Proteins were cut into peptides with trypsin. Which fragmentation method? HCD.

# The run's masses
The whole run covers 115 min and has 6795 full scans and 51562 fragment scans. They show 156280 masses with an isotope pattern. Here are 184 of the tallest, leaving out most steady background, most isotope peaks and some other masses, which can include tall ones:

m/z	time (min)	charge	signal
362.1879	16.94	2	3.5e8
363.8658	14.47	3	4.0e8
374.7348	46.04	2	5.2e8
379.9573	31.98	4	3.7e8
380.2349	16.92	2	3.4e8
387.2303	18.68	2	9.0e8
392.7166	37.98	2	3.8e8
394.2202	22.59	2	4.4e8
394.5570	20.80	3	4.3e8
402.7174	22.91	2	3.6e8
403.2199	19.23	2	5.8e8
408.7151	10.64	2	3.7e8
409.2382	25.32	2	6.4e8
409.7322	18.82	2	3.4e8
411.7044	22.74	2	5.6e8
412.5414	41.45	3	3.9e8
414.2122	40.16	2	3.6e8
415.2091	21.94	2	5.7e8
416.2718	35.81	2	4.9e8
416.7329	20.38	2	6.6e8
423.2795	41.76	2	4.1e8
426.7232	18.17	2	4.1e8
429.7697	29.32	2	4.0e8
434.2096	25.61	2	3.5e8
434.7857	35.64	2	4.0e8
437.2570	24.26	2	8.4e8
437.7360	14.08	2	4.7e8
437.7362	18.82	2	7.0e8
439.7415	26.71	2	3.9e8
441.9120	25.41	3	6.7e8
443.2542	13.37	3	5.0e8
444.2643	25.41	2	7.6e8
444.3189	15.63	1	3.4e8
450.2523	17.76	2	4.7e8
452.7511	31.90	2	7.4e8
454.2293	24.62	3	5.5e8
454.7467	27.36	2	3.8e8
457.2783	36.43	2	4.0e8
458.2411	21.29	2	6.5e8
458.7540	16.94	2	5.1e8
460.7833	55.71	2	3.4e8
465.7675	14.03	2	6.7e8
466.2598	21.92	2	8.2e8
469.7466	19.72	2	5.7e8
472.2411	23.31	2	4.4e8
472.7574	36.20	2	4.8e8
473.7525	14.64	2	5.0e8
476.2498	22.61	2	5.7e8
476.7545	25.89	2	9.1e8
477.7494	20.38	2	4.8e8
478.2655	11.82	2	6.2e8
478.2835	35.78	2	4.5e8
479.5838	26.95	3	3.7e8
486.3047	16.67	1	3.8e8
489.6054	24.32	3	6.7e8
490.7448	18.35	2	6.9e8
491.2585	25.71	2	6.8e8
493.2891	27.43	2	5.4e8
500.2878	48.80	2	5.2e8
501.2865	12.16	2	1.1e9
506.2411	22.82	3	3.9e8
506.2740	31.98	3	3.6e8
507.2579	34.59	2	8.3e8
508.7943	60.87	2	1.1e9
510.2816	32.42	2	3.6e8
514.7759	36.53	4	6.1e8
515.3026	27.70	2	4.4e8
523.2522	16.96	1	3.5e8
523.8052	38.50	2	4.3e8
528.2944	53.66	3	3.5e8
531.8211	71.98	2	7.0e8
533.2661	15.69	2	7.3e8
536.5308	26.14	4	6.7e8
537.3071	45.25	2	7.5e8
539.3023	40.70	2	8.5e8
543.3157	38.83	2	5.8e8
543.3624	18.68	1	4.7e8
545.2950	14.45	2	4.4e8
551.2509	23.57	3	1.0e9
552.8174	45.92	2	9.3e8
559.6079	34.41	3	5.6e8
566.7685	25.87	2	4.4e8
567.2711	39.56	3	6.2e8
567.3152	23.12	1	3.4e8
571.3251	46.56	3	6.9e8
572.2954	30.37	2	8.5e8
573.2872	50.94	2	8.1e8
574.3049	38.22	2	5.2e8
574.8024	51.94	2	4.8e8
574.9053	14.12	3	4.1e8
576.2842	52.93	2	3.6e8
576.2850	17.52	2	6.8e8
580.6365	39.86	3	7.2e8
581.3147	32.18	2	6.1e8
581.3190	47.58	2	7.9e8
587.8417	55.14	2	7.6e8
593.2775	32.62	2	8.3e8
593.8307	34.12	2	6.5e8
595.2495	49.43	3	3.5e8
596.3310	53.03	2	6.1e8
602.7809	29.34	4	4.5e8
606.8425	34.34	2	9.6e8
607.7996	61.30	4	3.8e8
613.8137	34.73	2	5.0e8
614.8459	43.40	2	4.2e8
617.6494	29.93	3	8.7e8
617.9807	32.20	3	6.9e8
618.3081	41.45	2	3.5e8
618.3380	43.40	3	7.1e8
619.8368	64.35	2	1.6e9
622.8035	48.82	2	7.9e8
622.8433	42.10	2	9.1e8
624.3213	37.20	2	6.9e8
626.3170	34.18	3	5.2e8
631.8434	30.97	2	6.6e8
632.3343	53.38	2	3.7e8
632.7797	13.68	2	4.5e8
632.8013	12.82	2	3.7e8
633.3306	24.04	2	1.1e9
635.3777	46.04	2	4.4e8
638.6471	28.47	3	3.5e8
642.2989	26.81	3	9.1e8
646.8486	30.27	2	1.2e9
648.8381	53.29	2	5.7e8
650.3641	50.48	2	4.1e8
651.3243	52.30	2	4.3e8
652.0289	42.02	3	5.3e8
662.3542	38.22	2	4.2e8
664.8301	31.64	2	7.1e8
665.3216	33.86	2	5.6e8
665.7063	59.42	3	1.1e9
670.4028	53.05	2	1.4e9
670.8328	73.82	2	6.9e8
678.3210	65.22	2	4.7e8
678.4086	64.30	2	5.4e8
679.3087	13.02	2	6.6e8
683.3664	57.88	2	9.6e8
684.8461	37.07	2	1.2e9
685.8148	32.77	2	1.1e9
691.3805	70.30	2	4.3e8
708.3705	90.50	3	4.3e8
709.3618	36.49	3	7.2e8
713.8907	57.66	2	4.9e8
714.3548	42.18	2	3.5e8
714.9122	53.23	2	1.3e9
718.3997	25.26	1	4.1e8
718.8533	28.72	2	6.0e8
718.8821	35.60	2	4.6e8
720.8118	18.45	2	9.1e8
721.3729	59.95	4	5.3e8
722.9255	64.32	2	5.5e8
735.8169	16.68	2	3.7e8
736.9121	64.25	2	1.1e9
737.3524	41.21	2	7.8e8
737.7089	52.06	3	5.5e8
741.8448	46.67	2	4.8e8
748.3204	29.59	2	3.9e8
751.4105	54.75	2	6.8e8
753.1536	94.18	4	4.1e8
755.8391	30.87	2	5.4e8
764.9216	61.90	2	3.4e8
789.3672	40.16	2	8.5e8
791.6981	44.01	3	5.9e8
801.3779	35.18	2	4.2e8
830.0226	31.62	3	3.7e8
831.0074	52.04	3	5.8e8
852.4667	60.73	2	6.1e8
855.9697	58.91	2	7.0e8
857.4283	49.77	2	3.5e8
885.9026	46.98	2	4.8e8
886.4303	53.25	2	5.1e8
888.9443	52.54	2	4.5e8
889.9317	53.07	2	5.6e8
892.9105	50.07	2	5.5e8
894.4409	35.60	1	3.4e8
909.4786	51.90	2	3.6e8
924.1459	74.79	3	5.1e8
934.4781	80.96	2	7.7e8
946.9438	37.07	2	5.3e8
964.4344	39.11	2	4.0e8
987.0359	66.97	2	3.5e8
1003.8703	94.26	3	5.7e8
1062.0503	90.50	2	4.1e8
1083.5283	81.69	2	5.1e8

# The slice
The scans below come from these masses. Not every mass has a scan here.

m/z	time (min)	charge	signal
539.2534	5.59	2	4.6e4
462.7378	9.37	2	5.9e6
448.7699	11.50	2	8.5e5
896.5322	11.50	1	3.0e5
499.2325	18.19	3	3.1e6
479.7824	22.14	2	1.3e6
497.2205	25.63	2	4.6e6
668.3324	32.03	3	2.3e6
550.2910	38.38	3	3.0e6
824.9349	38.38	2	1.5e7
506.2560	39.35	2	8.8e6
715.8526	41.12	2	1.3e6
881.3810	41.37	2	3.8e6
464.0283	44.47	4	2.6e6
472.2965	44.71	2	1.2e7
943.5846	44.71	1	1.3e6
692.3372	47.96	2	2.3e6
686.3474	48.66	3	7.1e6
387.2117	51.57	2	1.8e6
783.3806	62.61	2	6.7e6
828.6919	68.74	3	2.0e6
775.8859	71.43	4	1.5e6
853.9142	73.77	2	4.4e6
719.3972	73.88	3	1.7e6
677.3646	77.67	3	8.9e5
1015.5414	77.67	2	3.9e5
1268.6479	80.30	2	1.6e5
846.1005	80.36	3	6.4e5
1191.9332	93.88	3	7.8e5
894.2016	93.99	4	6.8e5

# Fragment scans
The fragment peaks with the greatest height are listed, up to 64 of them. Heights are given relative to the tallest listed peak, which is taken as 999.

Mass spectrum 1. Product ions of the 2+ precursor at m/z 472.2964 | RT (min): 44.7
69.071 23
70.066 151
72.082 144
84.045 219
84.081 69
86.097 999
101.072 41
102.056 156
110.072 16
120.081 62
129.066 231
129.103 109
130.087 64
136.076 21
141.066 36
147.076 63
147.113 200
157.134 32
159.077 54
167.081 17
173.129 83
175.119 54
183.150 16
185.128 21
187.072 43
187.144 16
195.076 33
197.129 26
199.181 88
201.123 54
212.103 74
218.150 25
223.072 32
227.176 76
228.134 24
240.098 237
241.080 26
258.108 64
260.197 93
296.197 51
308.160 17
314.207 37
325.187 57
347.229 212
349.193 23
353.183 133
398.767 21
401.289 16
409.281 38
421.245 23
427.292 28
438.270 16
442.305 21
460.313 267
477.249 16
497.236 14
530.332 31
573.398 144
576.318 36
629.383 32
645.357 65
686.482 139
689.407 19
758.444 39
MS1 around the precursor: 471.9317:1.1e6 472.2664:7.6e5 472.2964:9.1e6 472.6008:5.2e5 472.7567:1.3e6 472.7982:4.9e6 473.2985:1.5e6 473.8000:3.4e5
Sequence: EQLILSLK - 99%
Interpreted peaks:
86.097	imm L/I
460.313	y4
240.098	b2-H2O
84.045	imm E-H2O
347.229	y3
147.113	y1
102.056	a1
573.398	y5
686.482	y6
353.183	b3-H2O
129.103	y1-H2O
260.197	y2
199.181	internal LI-CO
173.129	internal LS-CO
227.176	internal LI
84.081	imm K-NH3
130.087	y1-NH3
258.108	b2
201.123	internal LS
296.197	internal ILS-H2O
101.072	imm Q
314.207	internal ILS
427.292	internal LILS
241.080	b2-NH3
442.305	y4-H2O
398.767	y7-H2O 2+

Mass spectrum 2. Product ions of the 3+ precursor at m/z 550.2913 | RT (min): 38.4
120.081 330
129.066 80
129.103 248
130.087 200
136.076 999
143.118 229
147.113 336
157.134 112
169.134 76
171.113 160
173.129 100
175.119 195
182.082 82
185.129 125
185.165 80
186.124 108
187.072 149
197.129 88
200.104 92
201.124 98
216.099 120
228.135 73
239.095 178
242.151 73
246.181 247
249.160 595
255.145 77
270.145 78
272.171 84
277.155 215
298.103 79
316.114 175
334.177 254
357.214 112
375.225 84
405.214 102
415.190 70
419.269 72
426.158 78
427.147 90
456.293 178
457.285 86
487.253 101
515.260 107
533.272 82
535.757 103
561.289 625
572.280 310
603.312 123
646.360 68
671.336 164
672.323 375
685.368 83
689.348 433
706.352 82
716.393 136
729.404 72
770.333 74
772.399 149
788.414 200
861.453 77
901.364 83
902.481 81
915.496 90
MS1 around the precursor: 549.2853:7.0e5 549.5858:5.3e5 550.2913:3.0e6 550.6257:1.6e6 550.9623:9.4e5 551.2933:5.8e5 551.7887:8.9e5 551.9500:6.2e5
Sequence: LYGIAGATNVQGEEVK - 99%
Interpreted peaks:
136.076	imm Y
561.289	y5
249.160	a2
689.348	y6
672.323	y6-NH3
147.113	y1
334.177	b3
129.103	y1-H2O
246.181	y2
143.118	internal GI-CO
277.155	b2
130.087	y1-NH3
788.414	y7
316.114	internal GEE
671.336	y6-H2O
171.113	internal GI
187.072	internal GE
185.129	internal IA
216.099	internal TN
157.134	internal IA-CO
357.214	y3-H2O
405.214	internal YGIA
200.104	internal AGA
375.225	y3
129.066	internal AG
298.103	internal GEE-H2O
861.453	b9
242.151	internal GIA
228.135	internal VQ
646.360	b7

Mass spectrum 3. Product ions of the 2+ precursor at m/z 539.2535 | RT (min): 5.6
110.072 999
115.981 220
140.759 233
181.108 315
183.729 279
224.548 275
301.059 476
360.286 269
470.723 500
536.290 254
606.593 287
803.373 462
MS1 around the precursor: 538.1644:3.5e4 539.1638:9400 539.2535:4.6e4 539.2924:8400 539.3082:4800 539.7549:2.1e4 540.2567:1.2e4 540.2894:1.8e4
Sequence: HHAEAGHYR - 70%
Interpreted peaks:
110.072	imm H
470.723	y8 2+
803.373	y7

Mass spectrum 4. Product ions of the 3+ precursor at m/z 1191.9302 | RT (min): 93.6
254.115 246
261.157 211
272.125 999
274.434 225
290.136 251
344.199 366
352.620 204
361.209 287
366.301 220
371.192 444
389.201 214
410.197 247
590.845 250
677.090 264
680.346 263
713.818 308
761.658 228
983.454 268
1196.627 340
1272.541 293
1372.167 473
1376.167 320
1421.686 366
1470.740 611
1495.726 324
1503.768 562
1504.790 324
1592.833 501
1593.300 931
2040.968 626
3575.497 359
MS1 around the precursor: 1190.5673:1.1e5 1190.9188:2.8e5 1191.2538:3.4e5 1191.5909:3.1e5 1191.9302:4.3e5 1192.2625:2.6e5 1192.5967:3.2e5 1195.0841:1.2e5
Sequence: TSTVPVFVEDLN[Deamidated]EQTLDDVPDKVEDIVAEVEK - 35%; TSTVPVFVEDLNEQ[Deamidated]TLDDVPDKVEDIVAEVEK - 10%
The fragments leave the site open.
Interpreted peaks, assuming the first:
272.125	b3-H2O
1593.300	y28 2+
1470.740	y13
1372.167	y24 2+
371.192	b4-H2O
1421.686	y25 2+
344.199	internal PVF
361.209	a4
290.136	b3
389.201	b4

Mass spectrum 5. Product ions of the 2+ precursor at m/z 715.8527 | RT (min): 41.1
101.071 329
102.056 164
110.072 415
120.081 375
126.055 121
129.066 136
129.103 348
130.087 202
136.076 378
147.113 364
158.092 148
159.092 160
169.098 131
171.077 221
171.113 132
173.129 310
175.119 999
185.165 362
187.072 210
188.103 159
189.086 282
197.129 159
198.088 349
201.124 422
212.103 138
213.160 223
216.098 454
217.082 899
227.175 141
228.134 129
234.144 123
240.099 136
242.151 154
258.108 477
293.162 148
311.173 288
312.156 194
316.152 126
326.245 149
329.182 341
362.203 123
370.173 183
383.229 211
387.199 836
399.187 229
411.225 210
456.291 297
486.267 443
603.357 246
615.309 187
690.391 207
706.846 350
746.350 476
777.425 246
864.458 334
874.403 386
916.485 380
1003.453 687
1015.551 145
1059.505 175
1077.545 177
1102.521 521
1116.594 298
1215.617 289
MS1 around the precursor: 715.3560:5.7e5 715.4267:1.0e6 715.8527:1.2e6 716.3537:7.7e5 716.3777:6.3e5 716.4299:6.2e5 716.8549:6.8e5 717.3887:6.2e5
Sequence: QSLVEQMEVPDR - 99%
Interpreted peaks:
175.119	y1
387.199	y3
1003.453	y8
1102.521	y9
258.108	internal EQ
746.350	y6
216.098	b2
486.267	y4
201.124	internal SL
874.403	y7
185.165	internal LV-CO
706.846	precursor-H2O 2+
198.088	b2-H2O
329.182	b3
101.071	a1
173.129	internal SL-CO
311.173	b3-H2O
213.160	internal LV
411.225	b4-NH3
312.156	b3-NH3
615.309	y5
370.173	y3-NH3
102.056	imm E
197.129	internal VP
188.103	a2
158.092	y1-NH3
240.099	internal EQ-H2O

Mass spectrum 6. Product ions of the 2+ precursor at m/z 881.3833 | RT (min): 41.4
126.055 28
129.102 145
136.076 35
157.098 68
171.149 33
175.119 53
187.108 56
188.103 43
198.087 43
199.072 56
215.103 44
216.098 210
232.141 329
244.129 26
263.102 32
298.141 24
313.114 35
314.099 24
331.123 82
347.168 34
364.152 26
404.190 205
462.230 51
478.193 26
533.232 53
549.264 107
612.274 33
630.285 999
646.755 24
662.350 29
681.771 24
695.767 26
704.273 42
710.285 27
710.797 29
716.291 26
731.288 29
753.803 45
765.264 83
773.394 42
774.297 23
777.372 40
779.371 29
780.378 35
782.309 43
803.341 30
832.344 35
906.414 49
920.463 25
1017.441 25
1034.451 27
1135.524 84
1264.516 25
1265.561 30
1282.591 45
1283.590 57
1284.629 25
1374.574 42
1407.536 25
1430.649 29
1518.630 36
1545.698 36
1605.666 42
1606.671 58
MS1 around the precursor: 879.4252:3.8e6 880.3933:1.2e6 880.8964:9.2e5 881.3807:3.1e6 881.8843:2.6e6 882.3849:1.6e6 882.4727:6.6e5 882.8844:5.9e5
Sequence: no confident match

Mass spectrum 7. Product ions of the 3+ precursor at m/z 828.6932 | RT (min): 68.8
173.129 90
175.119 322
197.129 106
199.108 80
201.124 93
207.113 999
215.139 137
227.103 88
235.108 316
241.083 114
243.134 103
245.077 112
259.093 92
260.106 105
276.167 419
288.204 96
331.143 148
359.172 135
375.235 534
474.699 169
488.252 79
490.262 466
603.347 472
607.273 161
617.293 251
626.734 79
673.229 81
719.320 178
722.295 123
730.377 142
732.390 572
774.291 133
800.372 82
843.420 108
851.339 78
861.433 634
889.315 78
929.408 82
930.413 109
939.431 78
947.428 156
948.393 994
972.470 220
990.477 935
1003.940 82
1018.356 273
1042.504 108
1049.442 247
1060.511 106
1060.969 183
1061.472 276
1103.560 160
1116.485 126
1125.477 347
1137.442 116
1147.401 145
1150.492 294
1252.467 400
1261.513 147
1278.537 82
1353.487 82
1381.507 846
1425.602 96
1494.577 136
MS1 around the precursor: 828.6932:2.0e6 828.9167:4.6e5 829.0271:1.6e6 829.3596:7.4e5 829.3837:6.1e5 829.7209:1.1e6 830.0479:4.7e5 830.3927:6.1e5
Sequence: SFEDEDREEDEIEEELDSIR - 99%
Interpreted peaks:
207.113	a2
990.477	y8
1381.507	b11
861.433	y7
732.390	y6
375.235	y3
603.347	y5
490.262	y4
1252.467	b10
1125.477	y18 2+
175.119	y1
235.108	b2
1061.472	y17 2+ isotope
972.470	y8-H2O
1060.969	y17 2+
1103.560	y9
215.139	internal EI-CO
1494.577	b12
1116.485	y18-H2O 2+
1137.442	b9
241.083	internal EE-H2O
245.077	internal ED
930.413	y15-NH3 2+
843.420	y7-H2O
243.134	internal EI
288.204	y2
201.124	internal SI
259.093	internal EE
173.129	internal SI-CO
626.734	b10 2+

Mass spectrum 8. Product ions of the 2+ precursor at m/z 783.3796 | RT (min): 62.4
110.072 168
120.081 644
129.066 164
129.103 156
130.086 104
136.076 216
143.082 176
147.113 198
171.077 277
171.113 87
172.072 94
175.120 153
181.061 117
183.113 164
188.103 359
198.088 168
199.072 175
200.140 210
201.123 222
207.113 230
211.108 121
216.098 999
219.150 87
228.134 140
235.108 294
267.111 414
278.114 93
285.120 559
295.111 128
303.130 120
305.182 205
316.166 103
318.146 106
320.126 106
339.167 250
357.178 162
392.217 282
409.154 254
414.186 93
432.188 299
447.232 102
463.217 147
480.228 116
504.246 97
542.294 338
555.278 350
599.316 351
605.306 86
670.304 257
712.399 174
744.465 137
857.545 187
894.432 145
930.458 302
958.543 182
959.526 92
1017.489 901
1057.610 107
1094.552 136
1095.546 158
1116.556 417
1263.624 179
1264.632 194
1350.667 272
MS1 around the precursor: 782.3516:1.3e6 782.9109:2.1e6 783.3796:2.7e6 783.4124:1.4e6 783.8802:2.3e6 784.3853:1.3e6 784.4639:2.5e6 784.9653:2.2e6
Sequence: NTSFVSFLDYSSAK - 99%
Interpreted peaks:
216.098	b2
1017.489	y9
120.081	imm F
285.120	b3-H2O
1116.556	y10
188.103	a2
555.278	y5
930.458	y8
432.188	b4-H2O
235.108	internal SF
392.217	y4
1350.667	y12
670.304	y6
207.113	internal SF-CO
201.123	y2-NH3
136.076	imm Y
200.140	y2-H2O
305.182	y3
147.113	y1
1264.632	y11 isotope
1263.624	y11
199.072	b2-NH3
198.088	b2-H2O
129.103	y1-H2O
463.217	internal SFLD
303.130	b3
130.086	y1-NH3
Another precursor seems to contribute: EVQLSLTSTWGSQK (2+, m/z 782.41): b3 357.178, y5 605.306, y8 894.432, y10 1094.552

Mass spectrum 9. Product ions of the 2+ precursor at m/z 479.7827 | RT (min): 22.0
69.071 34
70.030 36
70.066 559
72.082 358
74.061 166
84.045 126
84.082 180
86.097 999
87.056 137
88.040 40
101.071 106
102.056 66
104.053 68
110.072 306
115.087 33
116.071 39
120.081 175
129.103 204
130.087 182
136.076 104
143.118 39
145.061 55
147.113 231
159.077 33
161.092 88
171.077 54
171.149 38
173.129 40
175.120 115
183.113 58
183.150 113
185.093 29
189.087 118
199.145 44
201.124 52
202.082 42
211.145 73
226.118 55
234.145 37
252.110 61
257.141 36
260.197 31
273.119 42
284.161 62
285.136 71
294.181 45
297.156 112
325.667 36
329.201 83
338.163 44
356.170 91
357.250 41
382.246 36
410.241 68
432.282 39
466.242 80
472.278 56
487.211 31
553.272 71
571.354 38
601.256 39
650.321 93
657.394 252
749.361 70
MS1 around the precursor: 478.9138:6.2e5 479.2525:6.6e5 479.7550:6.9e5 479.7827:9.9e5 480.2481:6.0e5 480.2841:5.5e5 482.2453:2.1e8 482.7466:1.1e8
Sequence: TSIPQAITK - 95%
Interpreted peaks:
86.097	imm L/I
70.066	imm P
657.394	y6
147.113	y1
129.103	y1-H2O
130.087	y1-NH3
84.082	imm K-NH3
74.061	a1
84.045	imm Q-NH3
189.087	b2
183.150	internal IP-CO
297.156	internal PQA
101.071	imm Q
161.092	a2
329.201	y6 2+
211.145	internal IP
410.241	internal IPQA
284.161	b3-H2O
183.113	internal SI-H2O
226.118	internal PQ
171.077	b2-H2O
201.124	internal SI
173.129	internal SI-CO
432.282	y4

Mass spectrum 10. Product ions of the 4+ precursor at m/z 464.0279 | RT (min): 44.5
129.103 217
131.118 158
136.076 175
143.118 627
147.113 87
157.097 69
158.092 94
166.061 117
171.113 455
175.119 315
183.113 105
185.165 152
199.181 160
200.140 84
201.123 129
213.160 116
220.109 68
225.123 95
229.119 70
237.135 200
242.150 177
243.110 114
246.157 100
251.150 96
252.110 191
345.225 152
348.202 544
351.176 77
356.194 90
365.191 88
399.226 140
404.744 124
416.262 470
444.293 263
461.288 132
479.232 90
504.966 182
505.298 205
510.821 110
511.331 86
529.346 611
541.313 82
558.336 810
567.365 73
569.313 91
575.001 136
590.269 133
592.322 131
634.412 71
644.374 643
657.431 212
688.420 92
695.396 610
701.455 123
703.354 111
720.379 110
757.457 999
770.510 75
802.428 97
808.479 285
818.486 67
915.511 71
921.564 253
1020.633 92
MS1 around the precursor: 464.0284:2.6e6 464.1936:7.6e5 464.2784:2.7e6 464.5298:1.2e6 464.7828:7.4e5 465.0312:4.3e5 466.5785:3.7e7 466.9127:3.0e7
Sequence: LQVHNQLVLLHNVVAR - 99%
Interpreted peaks:
558.336	y5
695.396	y6
348.202	y6 2+
175.119	y1
808.479	y7
444.293	y4
921.564	y8
505.298	y13 3+ isotope
504.966	y13 3+
242.150	b2
345.225	y3
461.288	y8 2+
592.322	b5
404.744	y7 2+
703.354	b6-NH3
720.379	b6
510.821	y9 2+
246.157	y2
225.123	b2-NH3
158.092	y1-NH3
688.420	y12 2+
1020.633	y9
356.194	internal NQL
365.191	internal QVH
541.313	y5-NH3
351.176	internal VHN
567.365	y10 2+
915.511	b8-NH3
Another precursor seems to contribute: AVLDIGLAR (2+, m/z 464.29): b2 171.113, b4 399.226, y4 416.262, y5 529.346, y6 644.374, y7 757.457

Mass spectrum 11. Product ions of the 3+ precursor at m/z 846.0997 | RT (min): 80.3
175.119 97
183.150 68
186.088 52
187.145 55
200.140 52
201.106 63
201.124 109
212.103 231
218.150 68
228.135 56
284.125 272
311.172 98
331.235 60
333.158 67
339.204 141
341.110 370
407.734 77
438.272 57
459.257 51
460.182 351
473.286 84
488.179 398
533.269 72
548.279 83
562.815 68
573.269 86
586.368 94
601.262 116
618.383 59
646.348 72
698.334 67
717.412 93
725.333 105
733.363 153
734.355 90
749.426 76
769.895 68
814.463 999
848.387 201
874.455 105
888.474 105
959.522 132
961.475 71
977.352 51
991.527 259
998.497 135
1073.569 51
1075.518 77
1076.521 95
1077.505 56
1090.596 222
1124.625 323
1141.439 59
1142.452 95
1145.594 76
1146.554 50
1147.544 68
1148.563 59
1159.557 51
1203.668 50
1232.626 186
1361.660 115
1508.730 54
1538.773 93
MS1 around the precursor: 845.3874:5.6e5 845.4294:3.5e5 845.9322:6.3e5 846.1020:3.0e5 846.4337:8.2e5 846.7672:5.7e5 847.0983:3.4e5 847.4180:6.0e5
Sequence: DLGGMSPIQVPADMPNVPMLAINR - 90%
Interpreted peaks:
814.463	y7
1124.625	y10
284.125	internal PAD
339.204	internal PIQ
998.497	b10
201.124	a2
874.455	y16-H2O 2+
311.172	internal PNV
175.119	y1
586.368	y5
717.412	y6
1538.773	y14
473.286	y4
407.734	y7 2+
769.895	y14 2+
562.815	y10 2+
438.272	internal PIQV
228.135	internal LGG

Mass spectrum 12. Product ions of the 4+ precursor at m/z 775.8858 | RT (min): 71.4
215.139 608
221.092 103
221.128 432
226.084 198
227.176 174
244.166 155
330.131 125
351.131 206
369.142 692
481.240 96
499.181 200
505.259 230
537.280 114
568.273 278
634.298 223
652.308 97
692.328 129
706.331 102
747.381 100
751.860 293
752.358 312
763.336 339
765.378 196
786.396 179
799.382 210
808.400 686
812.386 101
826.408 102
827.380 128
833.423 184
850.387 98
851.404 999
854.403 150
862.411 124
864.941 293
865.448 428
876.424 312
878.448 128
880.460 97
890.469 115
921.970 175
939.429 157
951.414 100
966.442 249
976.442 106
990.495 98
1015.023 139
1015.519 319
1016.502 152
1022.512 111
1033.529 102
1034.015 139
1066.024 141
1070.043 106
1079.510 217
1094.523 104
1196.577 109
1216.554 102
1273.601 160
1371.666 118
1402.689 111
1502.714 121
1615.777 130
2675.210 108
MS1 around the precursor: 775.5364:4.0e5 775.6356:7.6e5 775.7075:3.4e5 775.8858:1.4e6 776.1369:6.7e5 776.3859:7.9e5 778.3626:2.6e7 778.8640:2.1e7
Sequence: TLYGYDLSGSSN[Deamidated]LILTQGHLDPWSGGGYK - 60%; TLYGYDLSGSSNLILTQGHLDPWSGGGYK as its M+1 isotope - 20%
The extra dalton could be deamidation or an isotope peak.
Interpreted peaks, assuming the first:
851.404	y8
808.400	y15 2+
215.139	b2
865.448	y16 2+ isotope
752.358	y14 2+ isotope
751.860	y14 2+
864.941	y16 2+
568.273	y6
966.442	y9
1079.510	y10
799.382	y15-H2O 2+
499.181	internal YGYD
1273.601	y12
1066.024	y20 2+
1615.777	y15
692.328	y13-H2O 2+
1502.714	y14
1022.512	y19 2+
1094.523	y21 2+
1216.554	y11
826.408	b7
481.240	y5

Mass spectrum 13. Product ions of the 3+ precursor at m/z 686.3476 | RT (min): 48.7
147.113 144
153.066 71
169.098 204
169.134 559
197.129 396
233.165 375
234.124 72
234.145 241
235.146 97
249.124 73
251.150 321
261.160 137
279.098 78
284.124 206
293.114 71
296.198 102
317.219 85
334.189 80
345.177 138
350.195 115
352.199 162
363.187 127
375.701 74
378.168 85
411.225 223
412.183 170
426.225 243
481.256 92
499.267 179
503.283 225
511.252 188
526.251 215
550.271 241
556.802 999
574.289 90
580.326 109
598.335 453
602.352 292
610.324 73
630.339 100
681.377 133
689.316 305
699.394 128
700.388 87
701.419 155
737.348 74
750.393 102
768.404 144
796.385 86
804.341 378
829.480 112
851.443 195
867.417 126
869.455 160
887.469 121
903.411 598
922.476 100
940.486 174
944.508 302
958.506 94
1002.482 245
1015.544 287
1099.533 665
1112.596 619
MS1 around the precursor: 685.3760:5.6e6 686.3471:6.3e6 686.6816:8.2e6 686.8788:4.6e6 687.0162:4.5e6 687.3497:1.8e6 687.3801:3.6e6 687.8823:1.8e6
Sequence: LHTFVTSTAPVVDYYESK - 99%
Interpreted peaks:
1099.533	y9
903.411	y7
169.134	internal PV-CO
598.335	b5
197.129	internal PV
804.341	y6
251.150	b2
689.316	y5
1002.482	y8
550.271	y9 2+
234.145	y2
411.225	internal PVVD
526.251	y4
169.098	internal AP
499.267	b4
940.486	b9-H2O
352.199	b3
869.455	b8-H2O
147.113	y1
768.404	b7-H2O
345.177	y3-H2O
681.377	b6-H2O
363.187	y3
887.469	b8
350.195	b6 2+
580.326	b5-H2O
296.198	internal PVV
958.506	b9
481.256	b4-H2O
574.289	internal PVVDY
378.168	internal VDY
334.189	b3-H2O
279.098	internal DY
737.348	internal PVVDYY
249.124	internal TF
293.114	internal YE
Another precursor seems to contribute: IFPADQVVGEAVK (2+, m/z 686.88): b2 261.160, y3 317.219, y5 503.283, y6 602.352, y7 701.419, y8 829.480, y9 944.508, y10 1015.544, y11 1112.596

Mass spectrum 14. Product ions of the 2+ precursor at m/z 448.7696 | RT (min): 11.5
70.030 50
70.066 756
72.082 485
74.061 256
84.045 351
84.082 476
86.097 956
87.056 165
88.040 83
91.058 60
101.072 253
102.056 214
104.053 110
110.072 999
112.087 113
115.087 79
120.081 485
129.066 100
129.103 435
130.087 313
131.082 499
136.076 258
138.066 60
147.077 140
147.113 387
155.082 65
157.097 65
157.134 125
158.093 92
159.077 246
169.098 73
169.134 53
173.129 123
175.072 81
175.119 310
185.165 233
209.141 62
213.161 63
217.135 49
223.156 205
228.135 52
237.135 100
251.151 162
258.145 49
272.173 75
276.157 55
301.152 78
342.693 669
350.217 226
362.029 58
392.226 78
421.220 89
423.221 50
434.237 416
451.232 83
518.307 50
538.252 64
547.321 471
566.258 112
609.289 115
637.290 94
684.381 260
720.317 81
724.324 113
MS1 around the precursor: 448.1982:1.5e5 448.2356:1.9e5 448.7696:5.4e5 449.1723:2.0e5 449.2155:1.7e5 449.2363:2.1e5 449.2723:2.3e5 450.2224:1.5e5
Sequence: IVHITSAR - 98%
Interpreted peaks:
110.072	imm H
86.097	imm L/I
342.693	y6 2+
72.082	imm V
547.321	y5
434.237	y4
175.119	y1
684.381	y6
74.061	imm T
185.165	a2
350.217	b3
112.087	imm R-NH3
158.093	y1-NH3
392.226	y7 2+
213.161	b2

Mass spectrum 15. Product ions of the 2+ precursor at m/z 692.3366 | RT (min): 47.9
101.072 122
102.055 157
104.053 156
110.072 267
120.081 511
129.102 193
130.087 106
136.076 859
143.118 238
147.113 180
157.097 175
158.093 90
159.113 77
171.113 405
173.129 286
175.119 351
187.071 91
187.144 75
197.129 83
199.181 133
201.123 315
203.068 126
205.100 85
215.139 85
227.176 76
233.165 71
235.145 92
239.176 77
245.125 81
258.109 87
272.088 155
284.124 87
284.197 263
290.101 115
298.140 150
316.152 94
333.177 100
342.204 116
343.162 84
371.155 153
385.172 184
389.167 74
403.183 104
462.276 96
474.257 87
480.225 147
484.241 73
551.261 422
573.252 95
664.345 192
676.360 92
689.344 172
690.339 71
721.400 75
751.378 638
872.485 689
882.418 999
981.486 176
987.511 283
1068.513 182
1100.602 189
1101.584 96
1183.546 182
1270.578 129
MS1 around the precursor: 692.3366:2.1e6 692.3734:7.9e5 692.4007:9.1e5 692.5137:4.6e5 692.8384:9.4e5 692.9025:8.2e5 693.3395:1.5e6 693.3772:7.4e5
Sequence: LSDSVMSIASMSR - 99%
Interpreted peaks:
882.418	y8
751.378	y7
551.261	y5
175.119	y1
201.123	b2
173.129	a2
664.345	y6
385.172	b4-H2O
1068.513	y10
1183.546	y11
981.486	y9
104.053	imm M
272.088	internal SDS-H2O
298.140	b3-H2O
480.225	y4
1270.578	y12
290.101	internal SDS
403.183	b4
316.152	b3
158.093	y1-NH3
245.125	y2-NH3
389.167	internal SDSV
484.241	b5-H2O

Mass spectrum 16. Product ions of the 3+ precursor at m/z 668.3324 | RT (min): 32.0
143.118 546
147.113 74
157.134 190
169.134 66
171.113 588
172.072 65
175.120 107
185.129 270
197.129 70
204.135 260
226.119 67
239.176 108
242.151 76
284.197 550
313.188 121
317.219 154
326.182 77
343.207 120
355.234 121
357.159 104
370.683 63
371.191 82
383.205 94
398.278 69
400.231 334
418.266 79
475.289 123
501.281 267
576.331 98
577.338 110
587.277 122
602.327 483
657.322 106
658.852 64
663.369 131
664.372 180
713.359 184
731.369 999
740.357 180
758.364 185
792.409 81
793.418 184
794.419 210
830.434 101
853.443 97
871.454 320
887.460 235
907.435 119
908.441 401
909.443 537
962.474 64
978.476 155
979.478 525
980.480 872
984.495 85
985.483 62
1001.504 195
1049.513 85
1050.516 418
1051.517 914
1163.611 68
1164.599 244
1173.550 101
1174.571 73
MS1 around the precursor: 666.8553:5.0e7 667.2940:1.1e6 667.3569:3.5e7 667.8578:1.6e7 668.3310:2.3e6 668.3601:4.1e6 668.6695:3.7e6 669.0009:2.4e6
Sequence: KVDENATLMNGVETTGPAR - 99%
Interpreted peaks:
731.369	y7
602.327	y6
400.231	y4
871.454	b8
501.281	y5
887.460	y9
1001.504	y10
758.364	b7
713.359	y7-H2O
740.357	b7-H2O
587.277	b11 2+
343.207	y3
175.120	y1
657.322	b6
830.434	y8
1173.550	b11
853.443	b8-H2O
383.205	y4-NH3
984.495	b9-H2O
326.182	y3-NH3
226.119	internal GPA
370.683	b7-H2O 2+
Another precursor seems to contribute: GILAADESTGTIGK (2+, m/z 666.86): y1 147.113, b2 171.113, y2 204.135, b3 284.197, y3 317.219, b4 355.234, y4 418.266, y5 475.289, y7 663.369, y8 792.409, y9 907.435, y10 978.476, y11 1049.513

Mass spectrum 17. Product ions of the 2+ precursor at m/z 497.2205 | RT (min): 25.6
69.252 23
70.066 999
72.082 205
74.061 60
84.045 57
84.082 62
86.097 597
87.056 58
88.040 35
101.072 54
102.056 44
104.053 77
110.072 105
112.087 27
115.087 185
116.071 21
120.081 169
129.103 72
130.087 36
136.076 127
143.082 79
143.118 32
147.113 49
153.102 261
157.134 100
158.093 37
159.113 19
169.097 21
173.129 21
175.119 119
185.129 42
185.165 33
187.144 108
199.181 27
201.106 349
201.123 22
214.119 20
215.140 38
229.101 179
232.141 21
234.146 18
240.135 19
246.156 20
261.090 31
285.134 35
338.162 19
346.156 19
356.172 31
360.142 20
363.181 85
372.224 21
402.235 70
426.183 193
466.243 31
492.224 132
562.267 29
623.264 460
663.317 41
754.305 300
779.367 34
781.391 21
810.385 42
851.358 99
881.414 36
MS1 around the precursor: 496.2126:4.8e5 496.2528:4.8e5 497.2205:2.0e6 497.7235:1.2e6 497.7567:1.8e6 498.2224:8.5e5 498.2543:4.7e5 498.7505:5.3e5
Sequence: AAPMMEMGR - 99%
Interpreted peaks:
70.066	imm P
623.264	y5
201.106	internal PM-CO
754.305	y6
426.183	y7 2+
115.087	a2
229.101	internal PM
492.224	y4
175.119	y1
851.358	y7
363.181	y3
143.082	b2
104.053	imm M
84.045	imm E-H2O
102.056	imm E
158.093	y1-NH3
261.090	internal ME
112.087	imm R-NH3
232.141	y2
169.097	internal AP
360.142	internal PMM
346.156	y3-NH3
240.135	b3

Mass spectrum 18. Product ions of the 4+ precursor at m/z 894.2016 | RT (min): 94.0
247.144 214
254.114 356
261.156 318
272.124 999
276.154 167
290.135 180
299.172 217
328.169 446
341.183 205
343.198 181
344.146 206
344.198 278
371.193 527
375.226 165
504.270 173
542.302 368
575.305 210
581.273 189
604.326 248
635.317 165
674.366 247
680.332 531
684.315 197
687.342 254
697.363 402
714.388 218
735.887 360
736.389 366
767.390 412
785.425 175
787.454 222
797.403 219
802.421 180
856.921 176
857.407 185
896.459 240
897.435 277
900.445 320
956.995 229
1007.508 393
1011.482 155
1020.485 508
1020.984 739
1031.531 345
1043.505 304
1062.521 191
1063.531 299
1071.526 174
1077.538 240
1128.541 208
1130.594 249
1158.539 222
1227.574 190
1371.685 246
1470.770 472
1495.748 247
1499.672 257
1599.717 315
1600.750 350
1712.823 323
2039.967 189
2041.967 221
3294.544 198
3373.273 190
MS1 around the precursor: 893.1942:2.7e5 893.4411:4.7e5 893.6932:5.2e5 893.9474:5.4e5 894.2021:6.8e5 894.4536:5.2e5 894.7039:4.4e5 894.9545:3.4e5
Sequence: TSTVPVFVEDLNEQTLDDVPDKVEDIVAEVEK as its M+1 isotope - 90%
Interpreted peaks:
272.124	b3-H2O
371.193	b4-H2O
1470.770	y13
1007.508	y18 2+
736.389	y13 2+ isotope
735.887	y13 2+
1031.531	y9
900.445	y16 2+
344.198	internal PVF
1130.594	y10
674.366	y6
1371.685	y24 2+
956.995	y17 2+
787.454	y7
714.388	b7-H2O
575.305	y5
344.146	internal VED
341.183	internal PDK
1062.521	y19-H2O 2+
343.198	internal QTL
290.135	b3
785.425	y14 2+
1071.526	y19 2+
504.270	y4
276.154	y2
375.226	y3

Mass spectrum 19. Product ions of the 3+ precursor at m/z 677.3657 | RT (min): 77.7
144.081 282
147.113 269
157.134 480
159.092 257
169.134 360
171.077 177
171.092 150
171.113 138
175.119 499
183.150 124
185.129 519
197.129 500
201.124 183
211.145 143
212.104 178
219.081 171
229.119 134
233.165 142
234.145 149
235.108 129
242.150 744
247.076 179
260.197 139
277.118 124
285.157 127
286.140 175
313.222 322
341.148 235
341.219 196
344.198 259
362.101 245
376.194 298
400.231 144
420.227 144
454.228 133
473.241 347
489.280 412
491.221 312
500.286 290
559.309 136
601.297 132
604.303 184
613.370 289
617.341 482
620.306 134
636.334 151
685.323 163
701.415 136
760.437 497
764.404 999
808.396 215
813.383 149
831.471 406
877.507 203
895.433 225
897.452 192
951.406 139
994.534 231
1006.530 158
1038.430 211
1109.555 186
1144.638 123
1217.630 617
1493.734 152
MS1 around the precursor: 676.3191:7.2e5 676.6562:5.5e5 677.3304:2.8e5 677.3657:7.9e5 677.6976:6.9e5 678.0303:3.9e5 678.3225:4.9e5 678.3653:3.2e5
Sequence: ALGVPVFEPNEIFQLSNR - 99%
Interpreted peaks:
764.404	y6
242.150	b3
1217.630	y10
185.129	b2
175.119	y1
617.341	y5
157.134	a2
489.280	y4
473.241	internal PVFE
313.222	a4
376.194	y3
344.198	internal PVF
341.148	internal EPN
341.219	b4
1006.530	y8
1493.734	y12
454.228	internal PNEI
601.297	internal PNEIF
Another precursor seems to contribute: DMDYAFLPIDR (2+, m/z 678.32): b2 247.076, b3 362.101, y4 500.286, y5 613.370, y6 760.437, y7 831.471, y8 994.534

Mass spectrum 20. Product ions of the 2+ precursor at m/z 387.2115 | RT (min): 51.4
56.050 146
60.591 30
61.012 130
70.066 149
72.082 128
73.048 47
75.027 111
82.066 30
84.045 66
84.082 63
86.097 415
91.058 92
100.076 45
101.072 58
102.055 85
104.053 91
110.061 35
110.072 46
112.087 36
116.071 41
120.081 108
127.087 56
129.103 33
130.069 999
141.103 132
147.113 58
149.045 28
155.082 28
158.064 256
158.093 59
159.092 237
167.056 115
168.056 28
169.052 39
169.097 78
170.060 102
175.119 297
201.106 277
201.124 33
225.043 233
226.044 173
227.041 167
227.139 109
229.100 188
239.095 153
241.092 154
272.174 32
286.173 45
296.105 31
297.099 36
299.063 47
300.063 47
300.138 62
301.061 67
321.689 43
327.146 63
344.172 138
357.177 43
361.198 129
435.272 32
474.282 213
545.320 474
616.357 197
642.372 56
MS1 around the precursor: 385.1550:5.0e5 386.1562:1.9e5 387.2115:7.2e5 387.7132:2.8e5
Sequence: unassigned

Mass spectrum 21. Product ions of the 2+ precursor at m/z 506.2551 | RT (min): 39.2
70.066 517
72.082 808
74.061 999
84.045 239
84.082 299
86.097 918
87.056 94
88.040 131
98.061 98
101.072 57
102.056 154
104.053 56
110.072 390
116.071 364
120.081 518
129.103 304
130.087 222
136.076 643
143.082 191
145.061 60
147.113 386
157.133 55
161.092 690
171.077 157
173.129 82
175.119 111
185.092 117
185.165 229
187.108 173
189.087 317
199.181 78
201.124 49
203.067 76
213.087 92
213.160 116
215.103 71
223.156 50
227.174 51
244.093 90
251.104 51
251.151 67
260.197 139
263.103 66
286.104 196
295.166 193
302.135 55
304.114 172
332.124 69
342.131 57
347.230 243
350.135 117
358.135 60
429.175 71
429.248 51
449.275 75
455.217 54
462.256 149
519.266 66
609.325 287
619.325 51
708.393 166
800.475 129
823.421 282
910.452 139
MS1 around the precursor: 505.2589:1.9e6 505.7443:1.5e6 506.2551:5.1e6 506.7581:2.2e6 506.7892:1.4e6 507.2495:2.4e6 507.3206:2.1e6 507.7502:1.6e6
Sequence: TSDVFDSLK - 99%
Interpreted peaks:
74.061	a1
86.097	imm L/I
72.082	imm V
161.092	a2
120.081	imm F
147.113	y1
189.087	b2
129.103	y1-H2O
84.082	imm K-NH3
609.325	y5
823.421	y7
347.230	y3
130.087	y1-NH3
286.104	b3-H2O
187.108	internal DV-CO
304.114	b3
708.393	y6
171.077	b2-H2O
462.256	y4
260.197	y2
910.452	y8
88.040	imm D
350.135	internal FDS
173.129	internal SL-CO
203.067	internal SD
215.103	internal DV
332.124	internal FDS-H2O
263.103	internal FD
302.135	internal SDV
201.124	internal SL

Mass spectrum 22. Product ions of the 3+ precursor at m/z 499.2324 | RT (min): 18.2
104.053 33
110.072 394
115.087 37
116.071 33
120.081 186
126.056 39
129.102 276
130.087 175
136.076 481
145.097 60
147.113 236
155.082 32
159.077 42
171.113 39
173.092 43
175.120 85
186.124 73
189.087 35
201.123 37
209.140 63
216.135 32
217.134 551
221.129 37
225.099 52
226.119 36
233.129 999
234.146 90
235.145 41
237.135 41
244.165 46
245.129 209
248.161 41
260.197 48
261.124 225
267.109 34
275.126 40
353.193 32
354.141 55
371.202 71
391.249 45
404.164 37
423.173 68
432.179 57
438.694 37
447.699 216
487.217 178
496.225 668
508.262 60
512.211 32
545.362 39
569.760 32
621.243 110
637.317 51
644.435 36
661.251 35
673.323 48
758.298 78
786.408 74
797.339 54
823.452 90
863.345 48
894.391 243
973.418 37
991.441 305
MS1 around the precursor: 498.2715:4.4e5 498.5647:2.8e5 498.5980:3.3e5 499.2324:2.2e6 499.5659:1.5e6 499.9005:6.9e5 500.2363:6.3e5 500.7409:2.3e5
Sequence: PYPFPPC[Carbamidomethyl]EHHSK - 99%
Interpreted peaks:
233.129	a2
496.225	y8 2+
217.134	internal PF-CO
136.076	imm Y
110.072	imm H
991.441	y8
129.102	y1-H2O
894.391	y7
147.113	y1
261.124	b2
447.699	y7 2+
245.129	internal PF
120.081	imm F
487.217	y8-H2O 2+
130.087	y1-NH3
621.243	internal PPC[Carbamidomethyl]EH
234.146	y2
371.202	y3
508.262	y4
797.339	y6
225.099	internal HS
275.126	internal HH
438.694	y7-H2O 2+
661.251	internal PC[Carbamidomethyl]EHH
267.109	internal EH
569.760	y9 2+
353.193	y3-H2O
216.135	y2-H2O

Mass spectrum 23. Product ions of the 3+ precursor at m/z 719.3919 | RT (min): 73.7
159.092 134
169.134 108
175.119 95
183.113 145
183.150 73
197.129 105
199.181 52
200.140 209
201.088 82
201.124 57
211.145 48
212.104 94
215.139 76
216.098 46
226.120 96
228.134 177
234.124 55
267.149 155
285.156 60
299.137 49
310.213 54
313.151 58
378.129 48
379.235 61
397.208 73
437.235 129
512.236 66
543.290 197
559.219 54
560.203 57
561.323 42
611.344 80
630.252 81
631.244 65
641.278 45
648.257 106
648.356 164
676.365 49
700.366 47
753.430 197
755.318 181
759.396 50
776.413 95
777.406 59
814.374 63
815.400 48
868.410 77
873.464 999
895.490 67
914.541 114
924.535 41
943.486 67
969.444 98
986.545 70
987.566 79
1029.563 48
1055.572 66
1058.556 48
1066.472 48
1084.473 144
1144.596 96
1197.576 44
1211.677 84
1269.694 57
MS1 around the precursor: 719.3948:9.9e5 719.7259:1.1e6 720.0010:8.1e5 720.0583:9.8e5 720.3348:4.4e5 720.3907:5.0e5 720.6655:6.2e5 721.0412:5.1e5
Sequence: QVPVLSVDGFQIPQSMAIAR - 90%
Interpreted peaks:
873.464	y8
200.140	a2
228.134	b2
648.356	y6
437.235	y8 2+
776.413	y7
175.119	y1
611.344	internal PVLSVD
986.545	y9
895.490	b9
313.151	internal PQS
310.213	internal PVL
759.396	y7-NH3
561.323	y5
Another precursor seems to contribute: QAFDDAIAELDTLNEDSYK (3+, m/z 720.00): y3 397.208, y4 512.236, y5 641.278, y6 755.318, y7 868.410

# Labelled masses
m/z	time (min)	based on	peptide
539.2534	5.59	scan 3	HHAEAGHYR (uncertain)
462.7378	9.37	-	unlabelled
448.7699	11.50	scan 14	IVHITSAR
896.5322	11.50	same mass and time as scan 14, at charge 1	IVHITSAR
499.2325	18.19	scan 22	PYPFPPC[Carbamidomethyl]EHHSK
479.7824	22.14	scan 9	TSIPQAITK
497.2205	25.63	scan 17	AAPMMEMGR
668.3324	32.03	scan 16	KVDENATLMNGVETTGPAR
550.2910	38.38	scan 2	LYGIAGATNVQGEEVK
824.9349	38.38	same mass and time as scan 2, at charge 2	LYGIAGATNVQGEEVK
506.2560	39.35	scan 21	TSDVFDSLK
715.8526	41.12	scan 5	QSLVEQMEVPDR
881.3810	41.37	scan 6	unlabelled
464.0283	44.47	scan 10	LQVHNQLVLLHNVVAR
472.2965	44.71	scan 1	EQLILSLK
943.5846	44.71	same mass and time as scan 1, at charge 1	EQLILSLK
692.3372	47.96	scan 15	LSDSVMSIASMSR
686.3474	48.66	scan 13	LHTFVTSTAPVVDYYESK
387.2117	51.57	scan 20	unlabelled
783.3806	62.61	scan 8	NTSFVSFLDYSSAK
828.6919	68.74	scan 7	SFEDEDREEDEIEEELDSIR
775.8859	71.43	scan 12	TLYGYDLSGSSN[Deamidated]LILTQGHLDPWSGGGYK (uncertain)
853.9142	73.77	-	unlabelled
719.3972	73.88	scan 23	QVPVLSVDGFQIPQSMAIAR
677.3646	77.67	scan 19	ALGVPVFEPNEIFQLSNR
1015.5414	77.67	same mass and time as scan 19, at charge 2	ALGVPVFEPNEIFQLSNR
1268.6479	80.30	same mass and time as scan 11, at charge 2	DLGGMSPIQVPADMPNVPMLAINR
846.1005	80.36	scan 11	DLGGMSPIQVPADMPNVPMLAINR
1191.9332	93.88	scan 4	TSTVPVFVEDLN[Deamidated]EQTLDDVPDKVEDIVAEVEK (only a guess)
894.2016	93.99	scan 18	TSTVPVFVEDLNEQTLDDVPDKVEDIVAEVEK as its M+1 isotope